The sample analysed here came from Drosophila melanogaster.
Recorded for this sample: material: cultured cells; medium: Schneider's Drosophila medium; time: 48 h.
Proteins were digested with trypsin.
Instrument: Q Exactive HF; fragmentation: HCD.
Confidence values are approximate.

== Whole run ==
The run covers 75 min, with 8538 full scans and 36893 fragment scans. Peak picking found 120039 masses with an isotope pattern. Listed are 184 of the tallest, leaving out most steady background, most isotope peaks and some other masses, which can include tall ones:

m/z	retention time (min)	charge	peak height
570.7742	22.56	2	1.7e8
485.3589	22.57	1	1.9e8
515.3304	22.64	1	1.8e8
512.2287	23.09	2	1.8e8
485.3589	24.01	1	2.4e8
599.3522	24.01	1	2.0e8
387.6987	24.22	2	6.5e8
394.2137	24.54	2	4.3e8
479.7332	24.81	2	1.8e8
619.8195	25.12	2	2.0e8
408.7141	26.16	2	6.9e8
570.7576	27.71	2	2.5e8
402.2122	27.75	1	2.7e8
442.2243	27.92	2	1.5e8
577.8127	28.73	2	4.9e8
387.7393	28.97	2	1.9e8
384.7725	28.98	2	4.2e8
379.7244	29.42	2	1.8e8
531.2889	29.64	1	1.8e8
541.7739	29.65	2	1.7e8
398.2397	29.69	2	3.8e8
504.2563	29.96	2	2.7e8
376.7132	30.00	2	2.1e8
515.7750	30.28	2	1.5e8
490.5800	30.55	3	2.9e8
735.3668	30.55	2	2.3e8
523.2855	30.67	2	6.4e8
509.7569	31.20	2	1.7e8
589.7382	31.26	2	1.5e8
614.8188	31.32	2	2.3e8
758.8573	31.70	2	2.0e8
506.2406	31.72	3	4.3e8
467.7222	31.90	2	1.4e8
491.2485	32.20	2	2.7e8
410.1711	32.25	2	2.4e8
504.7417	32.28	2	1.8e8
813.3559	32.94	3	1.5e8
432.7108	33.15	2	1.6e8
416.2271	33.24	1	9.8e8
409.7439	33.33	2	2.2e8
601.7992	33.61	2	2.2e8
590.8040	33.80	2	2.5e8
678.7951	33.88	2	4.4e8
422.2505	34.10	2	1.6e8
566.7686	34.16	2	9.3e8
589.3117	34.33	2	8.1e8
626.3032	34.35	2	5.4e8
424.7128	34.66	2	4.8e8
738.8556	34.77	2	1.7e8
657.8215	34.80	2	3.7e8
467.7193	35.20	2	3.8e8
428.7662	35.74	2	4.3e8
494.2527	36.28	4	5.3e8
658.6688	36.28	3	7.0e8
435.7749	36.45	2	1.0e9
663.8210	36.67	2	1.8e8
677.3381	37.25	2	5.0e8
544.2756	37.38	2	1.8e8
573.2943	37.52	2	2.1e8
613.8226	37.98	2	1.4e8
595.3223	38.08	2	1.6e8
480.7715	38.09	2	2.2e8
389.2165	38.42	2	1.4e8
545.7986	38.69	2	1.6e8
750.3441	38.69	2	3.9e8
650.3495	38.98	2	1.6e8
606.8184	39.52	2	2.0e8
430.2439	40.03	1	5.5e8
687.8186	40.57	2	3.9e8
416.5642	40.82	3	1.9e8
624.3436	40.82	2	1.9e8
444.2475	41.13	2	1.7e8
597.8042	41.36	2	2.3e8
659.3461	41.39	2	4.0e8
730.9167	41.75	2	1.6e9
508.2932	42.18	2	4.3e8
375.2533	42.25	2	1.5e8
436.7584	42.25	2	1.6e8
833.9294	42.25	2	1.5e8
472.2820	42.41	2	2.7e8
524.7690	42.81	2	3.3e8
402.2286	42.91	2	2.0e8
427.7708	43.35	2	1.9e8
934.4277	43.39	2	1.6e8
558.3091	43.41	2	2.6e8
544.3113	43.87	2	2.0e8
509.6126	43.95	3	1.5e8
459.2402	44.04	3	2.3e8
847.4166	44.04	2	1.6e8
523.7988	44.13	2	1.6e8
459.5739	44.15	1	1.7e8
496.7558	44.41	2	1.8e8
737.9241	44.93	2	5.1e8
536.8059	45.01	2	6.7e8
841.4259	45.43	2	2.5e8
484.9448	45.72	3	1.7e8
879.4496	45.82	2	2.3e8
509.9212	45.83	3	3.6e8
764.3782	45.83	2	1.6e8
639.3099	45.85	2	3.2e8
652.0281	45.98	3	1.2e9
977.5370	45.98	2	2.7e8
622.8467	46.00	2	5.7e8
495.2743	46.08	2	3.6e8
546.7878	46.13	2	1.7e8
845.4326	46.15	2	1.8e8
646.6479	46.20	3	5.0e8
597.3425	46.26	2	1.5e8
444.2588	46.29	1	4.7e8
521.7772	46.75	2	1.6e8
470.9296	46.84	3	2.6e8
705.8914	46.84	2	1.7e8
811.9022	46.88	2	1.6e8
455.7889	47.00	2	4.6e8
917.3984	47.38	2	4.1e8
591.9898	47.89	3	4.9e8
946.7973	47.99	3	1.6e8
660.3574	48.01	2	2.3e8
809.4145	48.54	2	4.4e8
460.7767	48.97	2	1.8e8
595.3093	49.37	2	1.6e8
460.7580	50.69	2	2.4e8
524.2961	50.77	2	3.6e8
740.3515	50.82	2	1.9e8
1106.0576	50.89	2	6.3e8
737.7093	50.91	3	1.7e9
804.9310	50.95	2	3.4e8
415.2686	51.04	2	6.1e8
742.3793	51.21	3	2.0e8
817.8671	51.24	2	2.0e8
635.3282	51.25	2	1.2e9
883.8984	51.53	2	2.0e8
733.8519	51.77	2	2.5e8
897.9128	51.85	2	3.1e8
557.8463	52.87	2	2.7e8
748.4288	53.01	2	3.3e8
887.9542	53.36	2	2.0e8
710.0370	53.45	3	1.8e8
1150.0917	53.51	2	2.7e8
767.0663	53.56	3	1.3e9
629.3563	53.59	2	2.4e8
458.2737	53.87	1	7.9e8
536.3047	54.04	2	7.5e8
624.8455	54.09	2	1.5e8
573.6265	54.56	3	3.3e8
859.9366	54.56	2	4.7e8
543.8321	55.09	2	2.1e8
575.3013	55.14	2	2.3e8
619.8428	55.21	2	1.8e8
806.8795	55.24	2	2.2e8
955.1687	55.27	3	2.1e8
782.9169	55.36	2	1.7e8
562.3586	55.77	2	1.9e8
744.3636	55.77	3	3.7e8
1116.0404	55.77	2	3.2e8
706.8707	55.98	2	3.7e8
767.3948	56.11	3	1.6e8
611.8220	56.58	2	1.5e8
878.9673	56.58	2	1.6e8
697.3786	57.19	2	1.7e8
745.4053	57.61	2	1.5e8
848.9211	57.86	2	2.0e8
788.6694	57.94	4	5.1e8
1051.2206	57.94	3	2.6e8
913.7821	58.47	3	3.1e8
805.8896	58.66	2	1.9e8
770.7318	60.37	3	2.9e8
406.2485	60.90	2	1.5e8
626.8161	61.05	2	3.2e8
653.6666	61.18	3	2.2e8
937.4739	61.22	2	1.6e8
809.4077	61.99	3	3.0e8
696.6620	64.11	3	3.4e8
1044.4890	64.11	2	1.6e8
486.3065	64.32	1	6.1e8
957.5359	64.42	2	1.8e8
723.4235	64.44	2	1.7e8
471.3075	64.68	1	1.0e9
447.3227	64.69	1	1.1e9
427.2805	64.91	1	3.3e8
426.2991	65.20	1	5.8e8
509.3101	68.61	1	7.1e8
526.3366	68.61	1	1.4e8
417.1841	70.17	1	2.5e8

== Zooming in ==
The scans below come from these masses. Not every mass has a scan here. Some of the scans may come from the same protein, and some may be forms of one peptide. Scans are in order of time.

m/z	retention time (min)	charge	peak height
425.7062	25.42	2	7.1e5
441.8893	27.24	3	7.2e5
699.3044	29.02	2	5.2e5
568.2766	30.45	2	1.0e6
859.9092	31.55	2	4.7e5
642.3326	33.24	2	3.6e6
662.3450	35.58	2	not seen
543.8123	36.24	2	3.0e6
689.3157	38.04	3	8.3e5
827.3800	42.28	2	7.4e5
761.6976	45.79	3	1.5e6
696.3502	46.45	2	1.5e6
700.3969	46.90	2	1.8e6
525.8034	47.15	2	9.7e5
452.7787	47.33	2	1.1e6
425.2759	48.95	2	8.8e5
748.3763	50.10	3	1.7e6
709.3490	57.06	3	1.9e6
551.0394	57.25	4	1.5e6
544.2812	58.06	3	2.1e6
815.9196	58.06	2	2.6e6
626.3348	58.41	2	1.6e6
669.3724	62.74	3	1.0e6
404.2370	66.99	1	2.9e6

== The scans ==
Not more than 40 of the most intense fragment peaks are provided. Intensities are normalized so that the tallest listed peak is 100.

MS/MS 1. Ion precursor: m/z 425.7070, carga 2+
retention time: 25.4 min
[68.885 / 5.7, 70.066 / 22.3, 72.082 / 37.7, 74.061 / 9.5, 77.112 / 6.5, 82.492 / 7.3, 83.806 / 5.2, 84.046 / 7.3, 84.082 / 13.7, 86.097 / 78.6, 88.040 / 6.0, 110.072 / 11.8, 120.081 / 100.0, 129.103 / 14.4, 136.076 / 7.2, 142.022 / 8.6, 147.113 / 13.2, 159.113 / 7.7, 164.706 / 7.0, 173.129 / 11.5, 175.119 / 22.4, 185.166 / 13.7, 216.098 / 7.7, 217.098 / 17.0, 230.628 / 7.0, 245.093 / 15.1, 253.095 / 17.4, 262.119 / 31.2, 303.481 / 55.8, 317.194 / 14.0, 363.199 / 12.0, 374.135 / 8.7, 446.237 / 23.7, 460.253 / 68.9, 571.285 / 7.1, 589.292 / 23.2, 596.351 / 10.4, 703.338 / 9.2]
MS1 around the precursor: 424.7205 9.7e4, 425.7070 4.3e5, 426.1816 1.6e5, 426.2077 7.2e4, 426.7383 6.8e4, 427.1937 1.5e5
Interpretation: FNEPSTR
Estimated confidence: 99%
From: EG:86E4.5 protein (Ocrl, O46094)
Fragment ions: 175.119 -> y1; 363.199 -> y3; 460.253 -> y4; 230.628 -> y4 2+; 589.292 -> y5; 703.338 -> y6; 262.119 -> b2; 571.285 -> y5-H2O; 245.093 -> b2-NH3; 374.135 -> b3-NH3; 70.066 -> immonium P; 74.061 -> immonium T; 84.046 -> immonium E-H2O; 120.081 -> immonium F

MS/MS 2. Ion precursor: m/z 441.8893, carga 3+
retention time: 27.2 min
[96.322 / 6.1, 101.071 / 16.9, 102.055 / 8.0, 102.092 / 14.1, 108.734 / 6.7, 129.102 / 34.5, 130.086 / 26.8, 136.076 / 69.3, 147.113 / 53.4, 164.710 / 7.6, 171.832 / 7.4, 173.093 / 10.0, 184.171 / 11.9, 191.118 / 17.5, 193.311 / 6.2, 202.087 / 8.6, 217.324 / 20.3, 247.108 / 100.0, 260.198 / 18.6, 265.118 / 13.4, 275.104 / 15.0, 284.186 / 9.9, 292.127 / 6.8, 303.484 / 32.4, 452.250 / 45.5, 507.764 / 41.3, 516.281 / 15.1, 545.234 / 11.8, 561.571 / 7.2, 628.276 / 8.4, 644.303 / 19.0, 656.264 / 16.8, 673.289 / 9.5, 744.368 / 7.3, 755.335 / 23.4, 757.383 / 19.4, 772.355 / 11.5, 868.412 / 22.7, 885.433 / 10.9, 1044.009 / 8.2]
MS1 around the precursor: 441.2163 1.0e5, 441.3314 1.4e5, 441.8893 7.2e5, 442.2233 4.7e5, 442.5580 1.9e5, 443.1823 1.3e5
Interpretation: unassigned

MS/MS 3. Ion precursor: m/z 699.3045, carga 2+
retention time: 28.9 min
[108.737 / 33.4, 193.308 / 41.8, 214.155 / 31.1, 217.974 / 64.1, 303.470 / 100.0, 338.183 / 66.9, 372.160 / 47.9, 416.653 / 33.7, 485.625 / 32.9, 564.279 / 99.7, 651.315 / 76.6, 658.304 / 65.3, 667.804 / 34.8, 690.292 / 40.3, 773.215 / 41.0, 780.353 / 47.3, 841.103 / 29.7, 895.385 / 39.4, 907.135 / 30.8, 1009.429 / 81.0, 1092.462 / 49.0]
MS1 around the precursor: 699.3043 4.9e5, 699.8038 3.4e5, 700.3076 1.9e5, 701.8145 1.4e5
Interpretation: QLM[Oxidation]NDESPEYR
Estimated confidence: 99%
From: EG:86E4.5 protein (Ocrl, O46094)
Fragment ions: 338.183 -> y2; 564.279 -> y4; 651.315 -> y5; 780.353 -> y6; 895.385 -> y7; 1009.429 -> y8; 1092.462 -> y9-CH4SO; 372.160 -> b3-NH3; 214.155 -> a2

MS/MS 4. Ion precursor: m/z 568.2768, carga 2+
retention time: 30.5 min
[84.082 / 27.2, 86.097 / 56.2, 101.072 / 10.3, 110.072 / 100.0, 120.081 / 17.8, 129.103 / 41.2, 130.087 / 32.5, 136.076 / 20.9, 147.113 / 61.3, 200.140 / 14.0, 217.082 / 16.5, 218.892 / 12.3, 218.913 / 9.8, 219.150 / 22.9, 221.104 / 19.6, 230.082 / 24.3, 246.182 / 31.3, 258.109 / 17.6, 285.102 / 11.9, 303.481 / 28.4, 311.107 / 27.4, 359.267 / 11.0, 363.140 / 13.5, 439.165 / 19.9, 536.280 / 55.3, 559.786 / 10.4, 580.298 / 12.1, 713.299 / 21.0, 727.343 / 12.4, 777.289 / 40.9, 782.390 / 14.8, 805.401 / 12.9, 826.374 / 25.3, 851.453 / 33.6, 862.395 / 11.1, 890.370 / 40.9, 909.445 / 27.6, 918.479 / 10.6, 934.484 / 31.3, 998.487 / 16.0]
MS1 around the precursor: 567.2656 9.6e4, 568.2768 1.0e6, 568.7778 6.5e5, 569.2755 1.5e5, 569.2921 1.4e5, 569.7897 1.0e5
Interpretation: HM[Oxidation]EAYELVK
Estimated confidence: 99%
From: Elongator complex protein 1 (Elp1, Q9VGK7)
Fragment ions: 147.113 -> y1; 246.182 -> y2; 359.267 -> y3; 851.453 -> y7; 998.487 -> y8; 285.102 -> b2; 777.289 -> b6; 890.370 -> b7; 129.103 -> y1-H2O; 130.087 -> y1-NH3; 934.484 -> y8-CH4SO; 221.104 -> b2-CH4SO; 826.374 -> b7-CH4SO; 536.280 -> precursor-CH4SO 2+; 84.082 -> immonium K-NH3; 86.097 -> immonium L/I; 110.072 -> immonium H; 136.076 -> immonium Y

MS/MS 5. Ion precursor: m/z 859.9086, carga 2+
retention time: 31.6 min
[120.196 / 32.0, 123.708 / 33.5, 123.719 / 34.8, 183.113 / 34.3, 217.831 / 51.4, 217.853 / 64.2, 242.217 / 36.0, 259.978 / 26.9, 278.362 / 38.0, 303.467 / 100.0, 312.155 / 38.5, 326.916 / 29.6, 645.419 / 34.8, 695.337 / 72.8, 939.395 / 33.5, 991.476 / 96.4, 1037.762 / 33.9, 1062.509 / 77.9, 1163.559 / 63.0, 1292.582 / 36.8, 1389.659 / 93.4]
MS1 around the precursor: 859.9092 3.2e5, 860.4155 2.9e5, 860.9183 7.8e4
Interpretation: VTEPETAGNNETTLDK
Estimated confidence: 90%
From: Nuclear pore complex protein Nup88 (mbo, Q9GYU8)
Fragment ions: 991.476 -> y9; 1062.509 -> y10; 1163.559 -> y11; 1389.659 -> y13; 695.337 -> y13 2+; 183.113 -> b2-H2O; 312.155 -> b3-H2O

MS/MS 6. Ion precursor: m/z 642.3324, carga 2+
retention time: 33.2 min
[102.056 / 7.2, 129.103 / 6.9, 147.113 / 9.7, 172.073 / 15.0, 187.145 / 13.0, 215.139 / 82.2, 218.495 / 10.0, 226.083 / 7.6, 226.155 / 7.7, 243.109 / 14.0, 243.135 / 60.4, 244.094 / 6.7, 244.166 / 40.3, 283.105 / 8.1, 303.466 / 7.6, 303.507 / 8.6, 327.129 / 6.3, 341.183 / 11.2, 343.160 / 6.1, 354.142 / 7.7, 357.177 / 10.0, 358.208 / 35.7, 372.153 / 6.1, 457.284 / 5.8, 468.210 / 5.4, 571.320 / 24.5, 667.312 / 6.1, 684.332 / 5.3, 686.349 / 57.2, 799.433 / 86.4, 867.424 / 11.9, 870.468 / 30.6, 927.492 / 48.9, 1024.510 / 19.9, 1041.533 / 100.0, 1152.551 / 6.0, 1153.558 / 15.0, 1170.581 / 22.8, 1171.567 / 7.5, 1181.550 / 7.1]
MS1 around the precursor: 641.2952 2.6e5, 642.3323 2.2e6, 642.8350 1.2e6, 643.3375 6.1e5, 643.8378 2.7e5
Interpretation: IENGALDNVNPK
Estimated confidence: 99%
From: Platelet-activating factor acetylhydrolase IB subunit beta homolog (Paf-AHalpha, Q9VXP4)
Fragment ions: 147.113 -> y1; 244.166 -> y2; 358.208 -> y3; 457.284 -> y4; 571.320 -> y5; 686.349 -> y6; 799.433 -> y7; 870.468 -> y8; 927.492 -> y9; 1041.533 -> y10; 1170.581 -> y11; 243.135 -> b2; 357.177 -> b3; 129.103 -> y1-H2O; 226.155 -> y2-H2O; 341.183 -> y3-NH3; 1024.510 -> y10-NH3; 1153.558 -> y11-NH3; 468.210 -> b5-NH3; 215.139 -> a2; 172.073 -> int NG; 226.083 -> int EN-H2O; 243.109 -> int NGA; 244.094 -> int EN; 343.160 -> int LDN; 372.153 -> int ENGA; 102.056 -> immonium E

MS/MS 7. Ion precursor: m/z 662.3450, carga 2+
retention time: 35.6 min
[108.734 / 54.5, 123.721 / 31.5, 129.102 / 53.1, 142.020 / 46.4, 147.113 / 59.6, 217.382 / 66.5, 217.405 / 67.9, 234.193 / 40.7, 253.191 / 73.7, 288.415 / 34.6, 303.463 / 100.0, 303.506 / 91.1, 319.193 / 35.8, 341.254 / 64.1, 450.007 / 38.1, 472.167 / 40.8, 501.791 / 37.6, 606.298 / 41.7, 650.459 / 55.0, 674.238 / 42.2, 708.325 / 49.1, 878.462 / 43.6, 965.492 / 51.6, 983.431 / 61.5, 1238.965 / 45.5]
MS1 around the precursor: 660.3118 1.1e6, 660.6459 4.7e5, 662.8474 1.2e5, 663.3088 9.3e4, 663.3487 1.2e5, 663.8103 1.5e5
Interpretation: no confident match

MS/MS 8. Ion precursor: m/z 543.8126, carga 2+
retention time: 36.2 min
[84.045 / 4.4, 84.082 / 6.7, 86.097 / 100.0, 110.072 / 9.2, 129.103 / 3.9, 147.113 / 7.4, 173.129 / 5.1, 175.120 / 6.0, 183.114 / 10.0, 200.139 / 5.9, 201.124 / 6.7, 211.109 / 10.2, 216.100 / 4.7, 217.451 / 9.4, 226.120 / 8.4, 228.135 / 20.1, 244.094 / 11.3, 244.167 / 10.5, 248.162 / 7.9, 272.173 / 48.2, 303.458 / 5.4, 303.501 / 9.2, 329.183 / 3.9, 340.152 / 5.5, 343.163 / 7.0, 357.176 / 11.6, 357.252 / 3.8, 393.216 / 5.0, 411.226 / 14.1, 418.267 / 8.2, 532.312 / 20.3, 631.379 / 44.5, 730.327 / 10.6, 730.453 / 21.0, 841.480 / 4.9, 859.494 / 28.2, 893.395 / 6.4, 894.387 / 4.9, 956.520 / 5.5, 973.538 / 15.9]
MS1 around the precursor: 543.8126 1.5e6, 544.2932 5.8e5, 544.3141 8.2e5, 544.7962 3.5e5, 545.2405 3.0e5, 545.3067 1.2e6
Interpretation: INEVVNGLTK
Estimated confidence: 99%
From: Platelet-activating factor acetylhydrolase IB subunit beta homolog (Paf-AHalpha, Q9VXP4)
Fragment ions: 147.113 -> y1; 248.162 -> y2; 418.267 -> y4; 532.312 -> y5; 631.379 -> y6; 730.453 -> y7; 859.494 -> y8; 973.538 -> y9; 228.135 -> b2; 357.176 -> b3; 129.103 -> y1-H2O; 841.480 -> y8-H2O; 956.520 -> y9-NH3; 211.109 -> b2-NH3; 340.152 -> b3-NH3; 200.139 -> a2; 329.183 -> a3; 216.100 -> int NE-CO; 244.094 -> int NE; 343.163 -> int NEV; 84.045 -> immonium E-H2O; 84.082 -> immonium K-NH3; 86.097 -> immonium L/I

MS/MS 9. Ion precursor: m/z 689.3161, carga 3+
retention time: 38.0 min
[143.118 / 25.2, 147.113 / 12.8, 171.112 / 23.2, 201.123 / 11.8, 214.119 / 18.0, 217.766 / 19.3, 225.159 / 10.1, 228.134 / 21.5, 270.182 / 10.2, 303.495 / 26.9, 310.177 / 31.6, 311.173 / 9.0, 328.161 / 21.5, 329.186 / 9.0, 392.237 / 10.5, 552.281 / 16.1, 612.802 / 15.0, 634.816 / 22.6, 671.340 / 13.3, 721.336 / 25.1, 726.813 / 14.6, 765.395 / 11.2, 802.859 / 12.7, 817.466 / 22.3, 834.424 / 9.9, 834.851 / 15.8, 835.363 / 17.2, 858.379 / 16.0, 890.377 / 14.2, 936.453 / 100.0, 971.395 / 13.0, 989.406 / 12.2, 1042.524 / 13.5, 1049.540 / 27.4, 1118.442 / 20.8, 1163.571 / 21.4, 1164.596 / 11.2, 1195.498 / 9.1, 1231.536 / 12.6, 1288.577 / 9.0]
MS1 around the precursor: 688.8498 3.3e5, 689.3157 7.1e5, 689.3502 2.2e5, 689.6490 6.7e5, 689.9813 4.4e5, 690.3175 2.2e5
Interpretation: GLVQTDGSISHHDM[Oxidation]FDYK
Estimated confidence: 99%
From: Platelet-activating factor acetylhydrolase IB subunit beta homolog (Paf-AHalpha, Q9VXP4)
Fragment ions: 147.113 -> y1; 310.177 -> y2; 971.395 -> y7; 1195.498 -> y9; 726.813 -> y12 2+; 834.851 -> y14 2+; 171.112 -> b2; 270.182 -> b3; 671.340 -> b7; 890.377 -> y15-NH3 2+; 143.118 -> a2

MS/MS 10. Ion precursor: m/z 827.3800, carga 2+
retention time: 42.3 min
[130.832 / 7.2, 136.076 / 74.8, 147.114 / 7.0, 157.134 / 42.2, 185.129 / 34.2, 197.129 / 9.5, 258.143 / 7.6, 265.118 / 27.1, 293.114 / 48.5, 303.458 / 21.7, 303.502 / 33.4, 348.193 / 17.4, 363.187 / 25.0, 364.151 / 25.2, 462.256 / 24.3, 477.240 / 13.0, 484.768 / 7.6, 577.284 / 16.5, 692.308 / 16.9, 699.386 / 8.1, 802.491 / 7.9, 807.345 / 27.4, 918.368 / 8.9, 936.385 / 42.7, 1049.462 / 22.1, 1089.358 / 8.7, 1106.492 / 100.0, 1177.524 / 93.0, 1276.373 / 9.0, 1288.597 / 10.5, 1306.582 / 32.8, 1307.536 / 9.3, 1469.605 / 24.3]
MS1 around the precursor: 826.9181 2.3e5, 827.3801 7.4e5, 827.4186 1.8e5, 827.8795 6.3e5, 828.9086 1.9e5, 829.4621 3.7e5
Interpretation: AIYEAGLEDDDVSEK
Estimated confidence: 99%
From: Elongator complex protein 1 (Elp1, Q9VGK7)
Fragment ions: 147.114 -> y1; 363.187 -> y3; 462.256 -> y4; 577.284 -> y5; 692.308 -> y6; 807.345 -> y7; 936.385 -> y8; 1049.462 -> y9; 1106.492 -> y10; 1177.524 -> y11; 1306.582 -> y12; 1469.605 -> y13; 185.129 -> b2; 348.193 -> b3; 477.240 -> b4; 258.143 -> y2-H2O; 918.368 -> y8-H2O; 157.134 -> a2; 265.118 -> int YE-CO; 293.114 -> int YE; 364.151 -> int YEA; 136.076 -> immonium Y

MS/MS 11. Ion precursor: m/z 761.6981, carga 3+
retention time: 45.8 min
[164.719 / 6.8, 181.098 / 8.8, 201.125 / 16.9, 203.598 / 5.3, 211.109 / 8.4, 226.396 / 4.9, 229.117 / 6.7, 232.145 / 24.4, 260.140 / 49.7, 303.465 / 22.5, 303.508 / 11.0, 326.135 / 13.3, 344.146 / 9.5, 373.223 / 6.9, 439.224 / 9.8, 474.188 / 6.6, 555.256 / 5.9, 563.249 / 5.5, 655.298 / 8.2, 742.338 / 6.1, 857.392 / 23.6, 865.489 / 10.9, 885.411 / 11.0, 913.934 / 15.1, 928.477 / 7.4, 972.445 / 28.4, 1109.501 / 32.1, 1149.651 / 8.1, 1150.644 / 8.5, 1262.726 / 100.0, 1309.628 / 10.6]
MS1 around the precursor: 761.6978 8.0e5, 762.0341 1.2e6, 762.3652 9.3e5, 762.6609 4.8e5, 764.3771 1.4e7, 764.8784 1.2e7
Interpretation: EVDLLSDTTSLHSSQYSGTSR
Estimated confidence: 90%
From: Elongator complex protein 1 (Elp1, Q9VGK7)
Fragment ions: 885.411 -> y8; 972.445 -> y9; 1109.501 -> y10; 555.256 -> y10 2+; 1309.628 -> y12; 857.392 -> y16 2+; 913.934 -> y17 2+; 229.117 -> b2; 344.146 -> b3; 211.109 -> b2-H2O; 326.135 -> b3-H2O; 439.224 -> b4-H2O; 201.125 -> a2

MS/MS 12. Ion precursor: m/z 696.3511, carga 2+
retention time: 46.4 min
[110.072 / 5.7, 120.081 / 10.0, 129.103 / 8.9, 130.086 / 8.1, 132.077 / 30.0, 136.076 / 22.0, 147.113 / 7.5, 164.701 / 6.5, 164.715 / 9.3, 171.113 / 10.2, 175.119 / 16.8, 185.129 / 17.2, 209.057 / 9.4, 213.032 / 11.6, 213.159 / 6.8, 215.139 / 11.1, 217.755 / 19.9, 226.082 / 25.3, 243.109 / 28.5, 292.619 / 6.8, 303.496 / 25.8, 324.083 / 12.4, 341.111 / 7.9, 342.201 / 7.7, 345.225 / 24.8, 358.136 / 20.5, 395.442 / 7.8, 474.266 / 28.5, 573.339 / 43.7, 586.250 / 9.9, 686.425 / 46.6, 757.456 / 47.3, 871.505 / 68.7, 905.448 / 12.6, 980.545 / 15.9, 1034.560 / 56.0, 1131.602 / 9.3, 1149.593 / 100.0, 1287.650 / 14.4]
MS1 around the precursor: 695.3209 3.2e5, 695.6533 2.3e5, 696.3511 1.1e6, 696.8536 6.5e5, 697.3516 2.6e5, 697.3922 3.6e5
Interpretation: NQDYNAIVEGIR
Estimated confidence: 99%
From: EG:86E4.5 protein (Ocrl, O46094)
Fragment ions: 175.119 -> y1; 345.225 -> y3; 474.266 -> y4; 573.339 -> y5; 686.425 -> y6; 757.456 -> y7; 871.505 -> y8; 1034.560 -> y9; 1149.593 -> y10; 243.109 -> b2; 358.136 -> b3; 226.082 -> b2-NH3; 341.111 -> b3-NH3; 171.113 -> int GI; 185.129 -> int AI; 213.159 -> int IV; 342.201 -> int IVE; 136.076 -> immonium Y

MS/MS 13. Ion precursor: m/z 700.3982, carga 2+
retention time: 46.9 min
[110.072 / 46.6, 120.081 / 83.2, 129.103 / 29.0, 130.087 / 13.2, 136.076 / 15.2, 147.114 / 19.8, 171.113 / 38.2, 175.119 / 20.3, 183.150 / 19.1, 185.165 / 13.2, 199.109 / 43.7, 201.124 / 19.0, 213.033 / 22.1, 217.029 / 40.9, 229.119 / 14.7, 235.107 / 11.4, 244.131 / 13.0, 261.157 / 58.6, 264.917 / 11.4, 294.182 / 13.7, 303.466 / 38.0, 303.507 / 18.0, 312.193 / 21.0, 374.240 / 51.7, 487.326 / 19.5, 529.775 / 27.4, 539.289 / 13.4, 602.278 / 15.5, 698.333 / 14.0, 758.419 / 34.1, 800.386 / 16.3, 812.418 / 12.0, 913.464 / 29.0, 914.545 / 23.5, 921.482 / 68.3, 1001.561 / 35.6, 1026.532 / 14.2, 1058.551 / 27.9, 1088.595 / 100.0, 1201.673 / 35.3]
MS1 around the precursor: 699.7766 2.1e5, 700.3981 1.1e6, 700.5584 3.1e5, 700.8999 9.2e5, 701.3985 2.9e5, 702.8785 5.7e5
Interpretation: TPLSSANELIINK
Estimated confidence: 90%
From: EG:86E4.5 protein (Ocrl, O46094)
Fragment ions: 147.114 -> y1; 261.157 -> y2; 374.240 -> y3; 487.326 -> y4; 914.545 -> y8; 1001.561 -> y9; 1088.595 -> y10; 1201.673 -> y11; 199.109 -> b2; 312.193 -> b3; 800.386 -> b8; 913.464 -> b9; 129.103 -> y1-H2O; 130.087 -> y1-NH3; 244.131 -> y2-NH3; 294.182 -> b3-H2O; 539.289 -> b6-H2O; 171.113 -> a2; 201.124 -> int LS

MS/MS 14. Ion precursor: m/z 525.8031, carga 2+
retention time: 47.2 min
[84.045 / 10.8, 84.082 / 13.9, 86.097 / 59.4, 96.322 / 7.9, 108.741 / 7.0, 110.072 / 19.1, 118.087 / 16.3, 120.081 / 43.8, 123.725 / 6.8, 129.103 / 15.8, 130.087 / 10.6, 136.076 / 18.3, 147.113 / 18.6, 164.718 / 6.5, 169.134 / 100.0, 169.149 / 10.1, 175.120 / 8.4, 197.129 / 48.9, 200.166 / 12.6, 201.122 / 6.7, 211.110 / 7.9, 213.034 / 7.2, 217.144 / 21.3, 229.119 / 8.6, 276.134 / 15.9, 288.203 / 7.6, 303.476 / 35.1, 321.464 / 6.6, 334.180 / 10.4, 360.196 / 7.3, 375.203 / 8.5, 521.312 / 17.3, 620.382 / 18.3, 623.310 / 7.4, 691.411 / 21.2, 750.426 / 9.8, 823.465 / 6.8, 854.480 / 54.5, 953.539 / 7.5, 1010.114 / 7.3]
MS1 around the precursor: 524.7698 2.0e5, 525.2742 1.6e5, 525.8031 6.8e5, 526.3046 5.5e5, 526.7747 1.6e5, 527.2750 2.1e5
Interpretation: PVYAVFQVK
Estimated confidence: 99%
From: EG:86E4.5 protein (Ocrl, O46094)
Fragment ions: 147.113 -> y1; 521.312 -> y4; 620.382 -> y5; 691.411 -> y6; 854.480 -> y7; 953.539 -> y8; 197.129 -> b2; 360.196 -> b3; 129.103 -> y1-H2O; 130.087 -> y1-NH3; 169.134 -> a2; 276.134 -> int FQ; 334.180 -> int VYA; 375.203 -> int VFQ; 84.045 -> immonium Q-NH3; 84.082 -> immonium K-NH3; 120.081 -> immonium F; 136.076 -> immonium Y

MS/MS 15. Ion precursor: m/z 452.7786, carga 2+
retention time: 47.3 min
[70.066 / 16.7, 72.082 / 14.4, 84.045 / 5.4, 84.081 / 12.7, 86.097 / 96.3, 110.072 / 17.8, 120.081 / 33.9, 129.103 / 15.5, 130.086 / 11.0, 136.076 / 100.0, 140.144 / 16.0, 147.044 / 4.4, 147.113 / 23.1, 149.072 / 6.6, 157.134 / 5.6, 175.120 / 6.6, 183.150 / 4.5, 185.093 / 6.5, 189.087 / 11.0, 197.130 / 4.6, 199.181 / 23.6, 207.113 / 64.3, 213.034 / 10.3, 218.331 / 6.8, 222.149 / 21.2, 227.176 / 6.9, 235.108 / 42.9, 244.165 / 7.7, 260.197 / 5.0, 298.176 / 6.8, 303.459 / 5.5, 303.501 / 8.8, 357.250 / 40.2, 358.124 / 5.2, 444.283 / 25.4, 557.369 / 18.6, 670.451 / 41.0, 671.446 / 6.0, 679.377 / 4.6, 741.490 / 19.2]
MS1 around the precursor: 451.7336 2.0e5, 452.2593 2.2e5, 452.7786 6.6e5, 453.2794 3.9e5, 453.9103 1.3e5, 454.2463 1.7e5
Interpretation: YALLSPLK
Estimated confidence: 99%
From: Elongator complex protein 1 (Elp1, Q9VGK7)
Fragment ions: 147.113 -> y1; 260.197 -> y2; 357.250 -> y3; 444.283 -> y4; 557.369 -> y5; 670.451 -> y6; 741.490 -> y7; 235.108 -> b2; 129.103 -> y1-H2O; 130.086 -> y1-NH3; 207.113 -> a2; 185.093 -> int SP; 199.181 -> int LL-CO; 227.176 -> int LL; 298.176 -> int LSP; 70.066 -> immonium P; 84.081 -> immonium K-NH3; 86.097 -> immonium L/I; 136.076 -> immonium Y

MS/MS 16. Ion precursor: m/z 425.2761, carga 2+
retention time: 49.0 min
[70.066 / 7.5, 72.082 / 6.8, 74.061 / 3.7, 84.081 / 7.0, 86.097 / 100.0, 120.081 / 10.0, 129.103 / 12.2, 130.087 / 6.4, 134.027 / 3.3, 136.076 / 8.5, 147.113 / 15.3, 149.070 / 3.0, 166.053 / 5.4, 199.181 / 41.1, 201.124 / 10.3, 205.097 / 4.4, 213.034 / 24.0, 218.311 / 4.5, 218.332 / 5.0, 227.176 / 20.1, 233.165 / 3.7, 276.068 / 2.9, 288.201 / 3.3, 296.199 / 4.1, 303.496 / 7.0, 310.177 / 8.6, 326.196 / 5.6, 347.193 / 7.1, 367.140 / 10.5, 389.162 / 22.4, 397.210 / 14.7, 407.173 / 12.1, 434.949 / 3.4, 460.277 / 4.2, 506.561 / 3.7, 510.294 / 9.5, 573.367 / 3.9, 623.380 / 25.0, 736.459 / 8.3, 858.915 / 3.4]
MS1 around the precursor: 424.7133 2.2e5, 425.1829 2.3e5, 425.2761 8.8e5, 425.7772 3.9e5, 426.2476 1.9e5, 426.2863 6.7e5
Interpretation: LLLLSYK
Estimated confidence: 99%
From: Elongator complex protein 1 (Elp1, Q9VGK7)
Fragment ions: 147.113 -> y1; 310.177 -> y2; 397.210 -> y3; 510.294 -> y4; 623.380 -> y5; 736.459 -> y6; 227.176 -> b2; 129.103 -> y1-H2O; 130.087 -> y1-NH3; 199.181 -> a2; 201.124 -> int LS; 84.081 -> immonium K-NH3; 86.097 -> immonium L/I; 136.076 -> immonium Y

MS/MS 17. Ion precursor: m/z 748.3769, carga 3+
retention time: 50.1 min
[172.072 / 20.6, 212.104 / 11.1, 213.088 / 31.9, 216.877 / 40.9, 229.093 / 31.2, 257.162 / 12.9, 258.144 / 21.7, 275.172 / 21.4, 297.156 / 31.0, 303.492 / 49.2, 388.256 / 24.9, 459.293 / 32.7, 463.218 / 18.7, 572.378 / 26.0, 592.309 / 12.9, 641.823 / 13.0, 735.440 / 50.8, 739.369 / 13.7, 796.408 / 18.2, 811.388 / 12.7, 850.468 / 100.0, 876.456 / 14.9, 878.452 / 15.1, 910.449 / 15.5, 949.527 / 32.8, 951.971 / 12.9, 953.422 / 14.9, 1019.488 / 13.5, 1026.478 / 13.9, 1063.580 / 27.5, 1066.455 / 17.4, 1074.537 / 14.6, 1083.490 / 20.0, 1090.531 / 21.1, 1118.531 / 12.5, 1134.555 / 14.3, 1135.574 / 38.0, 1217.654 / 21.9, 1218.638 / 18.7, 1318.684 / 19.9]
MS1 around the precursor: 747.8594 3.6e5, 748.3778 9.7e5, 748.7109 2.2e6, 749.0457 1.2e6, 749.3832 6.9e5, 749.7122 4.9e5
Interpretation: GNGLM[Oxidation]ADHLTGPNVDYLALQK
Estimated confidence: 99%
From: Elongator complex protein 1 (Elp1, Q9VGK7)
Fragment ions: 275.172 -> y2; 388.256 -> y3; 459.293 -> y4; 572.378 -> y5; 735.440 -> y6; 850.468 -> y7; 949.527 -> y8; 1063.580 -> y9; 1217.654 -> y11; 172.072 -> b2; 229.093 -> b3; 463.218 -> b9 2+; 1026.478 -> b10; 1083.490 -> b11; 257.162 -> y2-H2O; 258.144 -> y2-NH3; 1019.488 -> b11-CH4SO; 1066.455 -> b11-NH3; 212.104 -> int PN

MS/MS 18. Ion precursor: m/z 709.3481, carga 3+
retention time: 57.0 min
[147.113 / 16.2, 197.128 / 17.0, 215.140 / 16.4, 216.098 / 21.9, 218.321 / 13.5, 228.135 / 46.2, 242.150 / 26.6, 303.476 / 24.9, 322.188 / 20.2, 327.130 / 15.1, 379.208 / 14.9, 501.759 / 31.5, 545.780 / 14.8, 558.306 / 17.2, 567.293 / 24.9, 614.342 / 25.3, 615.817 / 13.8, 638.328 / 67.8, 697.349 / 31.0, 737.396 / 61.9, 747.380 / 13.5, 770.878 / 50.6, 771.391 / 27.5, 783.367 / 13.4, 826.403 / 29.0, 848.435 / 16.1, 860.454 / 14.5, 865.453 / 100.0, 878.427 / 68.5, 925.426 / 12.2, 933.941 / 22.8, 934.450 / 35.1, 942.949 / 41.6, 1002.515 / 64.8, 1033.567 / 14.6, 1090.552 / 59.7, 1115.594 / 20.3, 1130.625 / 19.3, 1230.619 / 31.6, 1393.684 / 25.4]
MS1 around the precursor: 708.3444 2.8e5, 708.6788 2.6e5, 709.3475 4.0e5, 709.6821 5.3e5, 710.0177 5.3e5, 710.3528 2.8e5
Interpretation: AGIESQFYDLHQVASTFGR
Estimated confidence: 99%
From: EG:86E4.5 protein (Ocrl, O46094)
Fragment ions: 379.208 -> y3; 567.293 -> y5; 638.328 -> y6; 737.396 -> y7; 865.453 -> y8; 1002.515 -> y9; 501.759 -> y9 2+; 1115.594 -> y10; 558.306 -> y10 2+; 1230.619 -> y11; 615.817 -> y11 2+; 1393.684 -> y12; 697.349 -> y12 2+; 770.878 -> y13 2+; 878.427 -> y15 2+; 942.949 -> y16 2+; 242.150 -> b3; 848.435 -> y8-NH3; 826.403 -> y14-NH3 2+; 933.941 -> y16-H2O 2+; 934.450 -> y16-NH3 2+; 216.098 -> int SQ; 228.135 -> int QV

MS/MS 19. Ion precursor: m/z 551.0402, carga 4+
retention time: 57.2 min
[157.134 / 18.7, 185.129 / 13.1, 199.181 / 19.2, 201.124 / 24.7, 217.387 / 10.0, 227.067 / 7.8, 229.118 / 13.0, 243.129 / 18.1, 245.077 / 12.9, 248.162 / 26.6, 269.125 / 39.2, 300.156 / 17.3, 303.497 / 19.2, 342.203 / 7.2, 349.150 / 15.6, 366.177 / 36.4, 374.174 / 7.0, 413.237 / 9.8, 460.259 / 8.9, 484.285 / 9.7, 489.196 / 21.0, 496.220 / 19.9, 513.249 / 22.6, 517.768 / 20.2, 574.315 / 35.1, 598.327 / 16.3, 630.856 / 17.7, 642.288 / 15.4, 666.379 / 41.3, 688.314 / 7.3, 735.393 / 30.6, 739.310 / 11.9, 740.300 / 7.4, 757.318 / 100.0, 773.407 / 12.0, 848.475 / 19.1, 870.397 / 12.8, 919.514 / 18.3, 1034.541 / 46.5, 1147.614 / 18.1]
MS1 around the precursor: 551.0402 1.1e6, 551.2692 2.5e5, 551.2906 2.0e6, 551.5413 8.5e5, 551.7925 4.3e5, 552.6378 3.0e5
Interpretation: PGNPFEDIALIDALHNHVTK
Estimated confidence: 99%
From: Elongator complex protein 1 (Elp1, Q9VGK7)
Fragment ions: 248.162 -> y2; 484.285 -> y4; 598.327 -> y5; 735.393 -> y6; 848.475 -> y7; 919.514 -> y8; 460.259 -> y8 2+; 1034.541 -> y9; 517.768 -> y9 2+; 1147.614 -> y10; 574.315 -> y10 2+; 630.856 -> y11 2+; 666.379 -> y12 2+; 269.125 -> b3; 366.177 -> b4; 513.249 -> b5; 642.288 -> b6; 757.318 -> b7; 870.397 -> b8; 349.150 -> b4-NH3; 496.220 -> b5-NH3; 739.310 -> b7-H2O; 740.300 -> b7-NH3; 157.134 -> int IA-CO; 185.129 -> int IA; 201.124 -> int VT; 227.067 -> int ED-H2O; 229.118 -> int DI; 245.077 -> int ED; 300.156 -> int DIA; 342.203 -> int LID; 374.174 -> int PFE; 413.237 -> int DIAL; 489.196 -> int PFED

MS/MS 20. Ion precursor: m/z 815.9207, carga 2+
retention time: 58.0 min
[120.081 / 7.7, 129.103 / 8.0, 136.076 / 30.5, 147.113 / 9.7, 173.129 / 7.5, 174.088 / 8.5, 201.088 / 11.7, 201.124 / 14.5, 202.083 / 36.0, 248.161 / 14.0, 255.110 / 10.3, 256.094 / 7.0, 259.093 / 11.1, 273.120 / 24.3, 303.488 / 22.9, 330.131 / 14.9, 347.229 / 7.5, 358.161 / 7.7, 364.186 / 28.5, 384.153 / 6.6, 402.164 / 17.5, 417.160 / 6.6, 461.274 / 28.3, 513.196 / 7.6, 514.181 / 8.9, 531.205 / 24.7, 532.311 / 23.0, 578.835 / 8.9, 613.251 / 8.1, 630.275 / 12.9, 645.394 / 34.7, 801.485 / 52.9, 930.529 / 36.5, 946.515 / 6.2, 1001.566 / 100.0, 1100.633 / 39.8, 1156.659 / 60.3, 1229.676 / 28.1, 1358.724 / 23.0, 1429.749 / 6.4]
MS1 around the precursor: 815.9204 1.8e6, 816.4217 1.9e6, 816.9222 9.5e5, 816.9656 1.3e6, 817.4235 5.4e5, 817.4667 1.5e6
Interpretation: NSAEEVAEGVLANVTK
Estimated confidence: 99%
From: Platelet-activating factor acetylhydrolase IB subunit beta homolog (Paf-AHalpha, Q9VXP4)
Fragment ions: 147.113 -> y1; 248.161 -> y2; 347.229 -> y3; 461.274 -> y4; 532.311 -> y5; 645.394 -> y6; 801.485 -> y8; 930.529 -> y9; 1001.566 -> y10; 1100.633 -> y11; 1229.676 -> y12; 1358.724 -> y13; 1429.749 -> y14; 202.083 -> b2; 273.120 -> b3; 402.164 -> b4; 531.205 -> b5; 630.275 -> b6; 129.103 -> y1-H2O; 255.110 -> b3-H2O; 256.094 -> b3-NH3; 384.153 -> b4-H2O; 513.196 -> b5-H2O; 514.181 -> b5-NH3; 613.251 -> b6-NH3; 174.088 -> a2; 173.129 -> int VT-CO; 201.088 -> int AE; 201.124 -> int VT; 259.093 -> int EE; 330.131 -> int AEE; 358.161 -> int EEV; 417.160 -> int SAEE

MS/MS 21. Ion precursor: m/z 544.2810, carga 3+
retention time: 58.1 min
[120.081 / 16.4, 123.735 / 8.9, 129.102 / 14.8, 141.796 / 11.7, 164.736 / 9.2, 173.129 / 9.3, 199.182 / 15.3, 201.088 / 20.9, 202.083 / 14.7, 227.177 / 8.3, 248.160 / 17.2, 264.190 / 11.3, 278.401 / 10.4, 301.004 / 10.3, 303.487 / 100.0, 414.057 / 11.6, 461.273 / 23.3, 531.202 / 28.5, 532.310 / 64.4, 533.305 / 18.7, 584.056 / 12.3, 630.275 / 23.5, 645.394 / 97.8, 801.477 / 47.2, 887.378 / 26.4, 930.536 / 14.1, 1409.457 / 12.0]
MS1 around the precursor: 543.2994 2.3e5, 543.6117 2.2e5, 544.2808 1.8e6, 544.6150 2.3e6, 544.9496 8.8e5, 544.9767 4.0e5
Same neutral mass as scan 20, at another charge and at about the same time. The peaks in common include scan 20's b5, b6, y2, y4, y5, y6, y8 and y9.
Interpretation: NSAEEVAEGVLANVTK
Estimated confidence: 99%
From: Platelet-activating factor acetylhydrolase IB subunit beta homolog (Paf-AHalpha, Q9VXP4)
Fragment ions: 248.160 -> y2; 461.273 -> y4; 532.310 -> y5; 645.394 -> y6; 801.477 -> y8; 930.536 -> y9; 202.083 -> b2; 531.202 -> b5; 630.275 -> b6; 887.378 -> b9; 129.102 -> y1-H2O; 201.088 -> int AE

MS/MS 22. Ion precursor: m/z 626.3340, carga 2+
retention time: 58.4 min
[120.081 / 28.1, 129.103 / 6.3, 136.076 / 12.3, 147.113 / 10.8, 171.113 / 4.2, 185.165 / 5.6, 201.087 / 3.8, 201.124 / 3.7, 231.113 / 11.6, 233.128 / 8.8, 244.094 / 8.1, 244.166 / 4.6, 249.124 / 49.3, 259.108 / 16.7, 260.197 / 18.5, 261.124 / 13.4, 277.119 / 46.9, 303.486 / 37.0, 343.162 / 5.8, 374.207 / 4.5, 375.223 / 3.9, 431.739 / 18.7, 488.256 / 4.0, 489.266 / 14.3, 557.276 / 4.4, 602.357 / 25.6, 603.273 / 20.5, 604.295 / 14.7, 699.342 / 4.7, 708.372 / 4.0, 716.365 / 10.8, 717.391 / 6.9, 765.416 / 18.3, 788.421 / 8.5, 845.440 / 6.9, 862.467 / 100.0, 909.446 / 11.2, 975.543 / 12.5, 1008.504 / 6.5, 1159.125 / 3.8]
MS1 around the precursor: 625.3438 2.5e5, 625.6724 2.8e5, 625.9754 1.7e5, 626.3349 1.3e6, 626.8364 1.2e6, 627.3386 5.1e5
Interpretation: EFLPYLNDLK
Estimated confidence: 99%
From: Elongator complex protein 1 (Elp1, Q9VGK7)
Fragment ions: 147.113 -> y1; 260.197 -> y2; 375.223 -> y3; 489.266 -> y4; 602.357 -> y5; 765.416 -> y6; 862.467 -> y7; 431.739 -> y7 2+; 975.543 -> y8; 277.119 -> b2; 129.103 -> y1-H2O; 374.207 -> y6-H2O 2+; 845.440 -> y7-NH3; 259.108 -> b2-H2O; 249.124 -> a2; 233.128 -> int PY-CO; 261.124 -> int PY; 343.162 -> int LND; 716.365 -> int PYLNDL; 120.081 -> immonium F; 136.076 -> immonium Y

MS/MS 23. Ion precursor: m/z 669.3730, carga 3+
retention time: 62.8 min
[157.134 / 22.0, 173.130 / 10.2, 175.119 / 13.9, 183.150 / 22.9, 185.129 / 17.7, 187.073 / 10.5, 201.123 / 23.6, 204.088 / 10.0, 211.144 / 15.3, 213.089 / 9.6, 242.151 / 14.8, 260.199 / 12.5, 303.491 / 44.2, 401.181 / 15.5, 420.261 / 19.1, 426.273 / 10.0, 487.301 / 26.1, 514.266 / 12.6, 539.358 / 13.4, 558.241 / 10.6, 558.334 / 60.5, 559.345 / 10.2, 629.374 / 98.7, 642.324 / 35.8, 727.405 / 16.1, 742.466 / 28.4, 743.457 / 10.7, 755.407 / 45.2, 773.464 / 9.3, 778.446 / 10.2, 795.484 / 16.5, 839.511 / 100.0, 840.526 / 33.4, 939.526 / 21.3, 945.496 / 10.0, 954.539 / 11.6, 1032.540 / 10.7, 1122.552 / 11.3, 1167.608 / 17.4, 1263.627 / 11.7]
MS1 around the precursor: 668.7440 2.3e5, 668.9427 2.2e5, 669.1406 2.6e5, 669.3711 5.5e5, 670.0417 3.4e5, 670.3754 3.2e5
Interpretation: ALLQLANAADADPLAAALQR
Estimated confidence: 99%
From: Elongator complex protein 1 (Elp1, Q9VGK7)
Fragment ions: 175.119 -> y1; 487.301 -> y4; 558.334 -> y5; 629.374 -> y6; 742.466 -> y7; 839.511 -> y8; 420.261 -> y8 2+; 954.539 -> y9; 185.129 -> b2; 426.273 -> b4; 539.358 -> b5; 795.484 -> b8; 1167.608 -> b12; 778.446 -> b8-NH3; 157.134 -> a2; 183.150 -> int PL-CO; 187.073 -> int AD; 211.144 -> int PL; 213.089 -> int DP; 242.151 -> int LQ

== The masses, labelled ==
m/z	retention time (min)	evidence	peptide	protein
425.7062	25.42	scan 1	FNEPSTR	Ocrl
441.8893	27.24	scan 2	unlabelled	-
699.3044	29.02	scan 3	QLM[Oxidation]NDESPEYR	Ocrl
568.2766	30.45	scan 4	HM[Oxidation]EAYELVK	Elp1
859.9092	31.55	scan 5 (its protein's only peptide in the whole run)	VTEPETAGNNETTLDK	mbo (rests on one peptide)
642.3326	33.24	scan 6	IENGALDNVNPK	Paf-AHalpha
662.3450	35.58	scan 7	unlabelled	-
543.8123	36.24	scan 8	INEVVNGLTK	Paf-AHalpha
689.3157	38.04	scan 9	GLVQTDGSISHHDM[Oxidation]FDYK	Paf-AHalpha
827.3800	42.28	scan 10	AIYEAGLEDDDVSEK	Elp1
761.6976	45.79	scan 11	EVDLLSDTTSLHSSQYSGTSR	Elp1
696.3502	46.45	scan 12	NQDYNAIVEGIR	Ocrl
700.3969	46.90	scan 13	TPLSSANELIINK	Ocrl
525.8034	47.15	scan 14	PVYAVFQVK	Ocrl
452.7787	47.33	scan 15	YALLSPLK	Elp1
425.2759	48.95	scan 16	LLLLSYK	Elp1
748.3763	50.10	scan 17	GNGLM[Oxidation]ADHLTGPNVDYLALQK	Elp1
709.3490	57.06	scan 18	AGIESQFYDLHQVASTFGR	Ocrl
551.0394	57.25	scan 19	PGNPFEDIALIDALHNHVTK	Elp1
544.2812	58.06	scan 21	NSAEEVAEGVLANVTK	Paf-AHalpha
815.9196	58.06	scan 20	NSAEEVAEGVLANVTK	Paf-AHalpha
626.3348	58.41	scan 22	EFLPYLNDLK	Elp1
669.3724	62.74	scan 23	ALLQLANAADADPLAAALQR	Elp1
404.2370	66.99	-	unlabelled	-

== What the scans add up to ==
- Scans 1, 3, 12, 13, 14 and 18: 6 peptides of EG:86E4.5 protein (Ocrl, O46094). These scans cover residues 74-86, 337-348, 471-479, 524-530, 650-660 and 776-794 of its 850 residues.
- Scans 4, 10, 11, 15, 16, 17, 19, 22 and 23: 9 peptides of Elongator complex protein 1 (Elp1, Q9VGK7). These scans cover residues 476-482, 845-854, 988-996, 1018-1032, 1085-1105, 1129-1148, 1162-1181, 1204-1224 and 1228-1235 of its 1252 residues.
- Scans 6, 8, 9, 20 and 21: 4 peptides of Platelet-activating factor acetylhydrolase IB subunit beta homolog (Paf-AHalpha, Q9VXP4). These scans cover residues 80-91, 104-119, 151-160 and 173-190 of its 225 residues.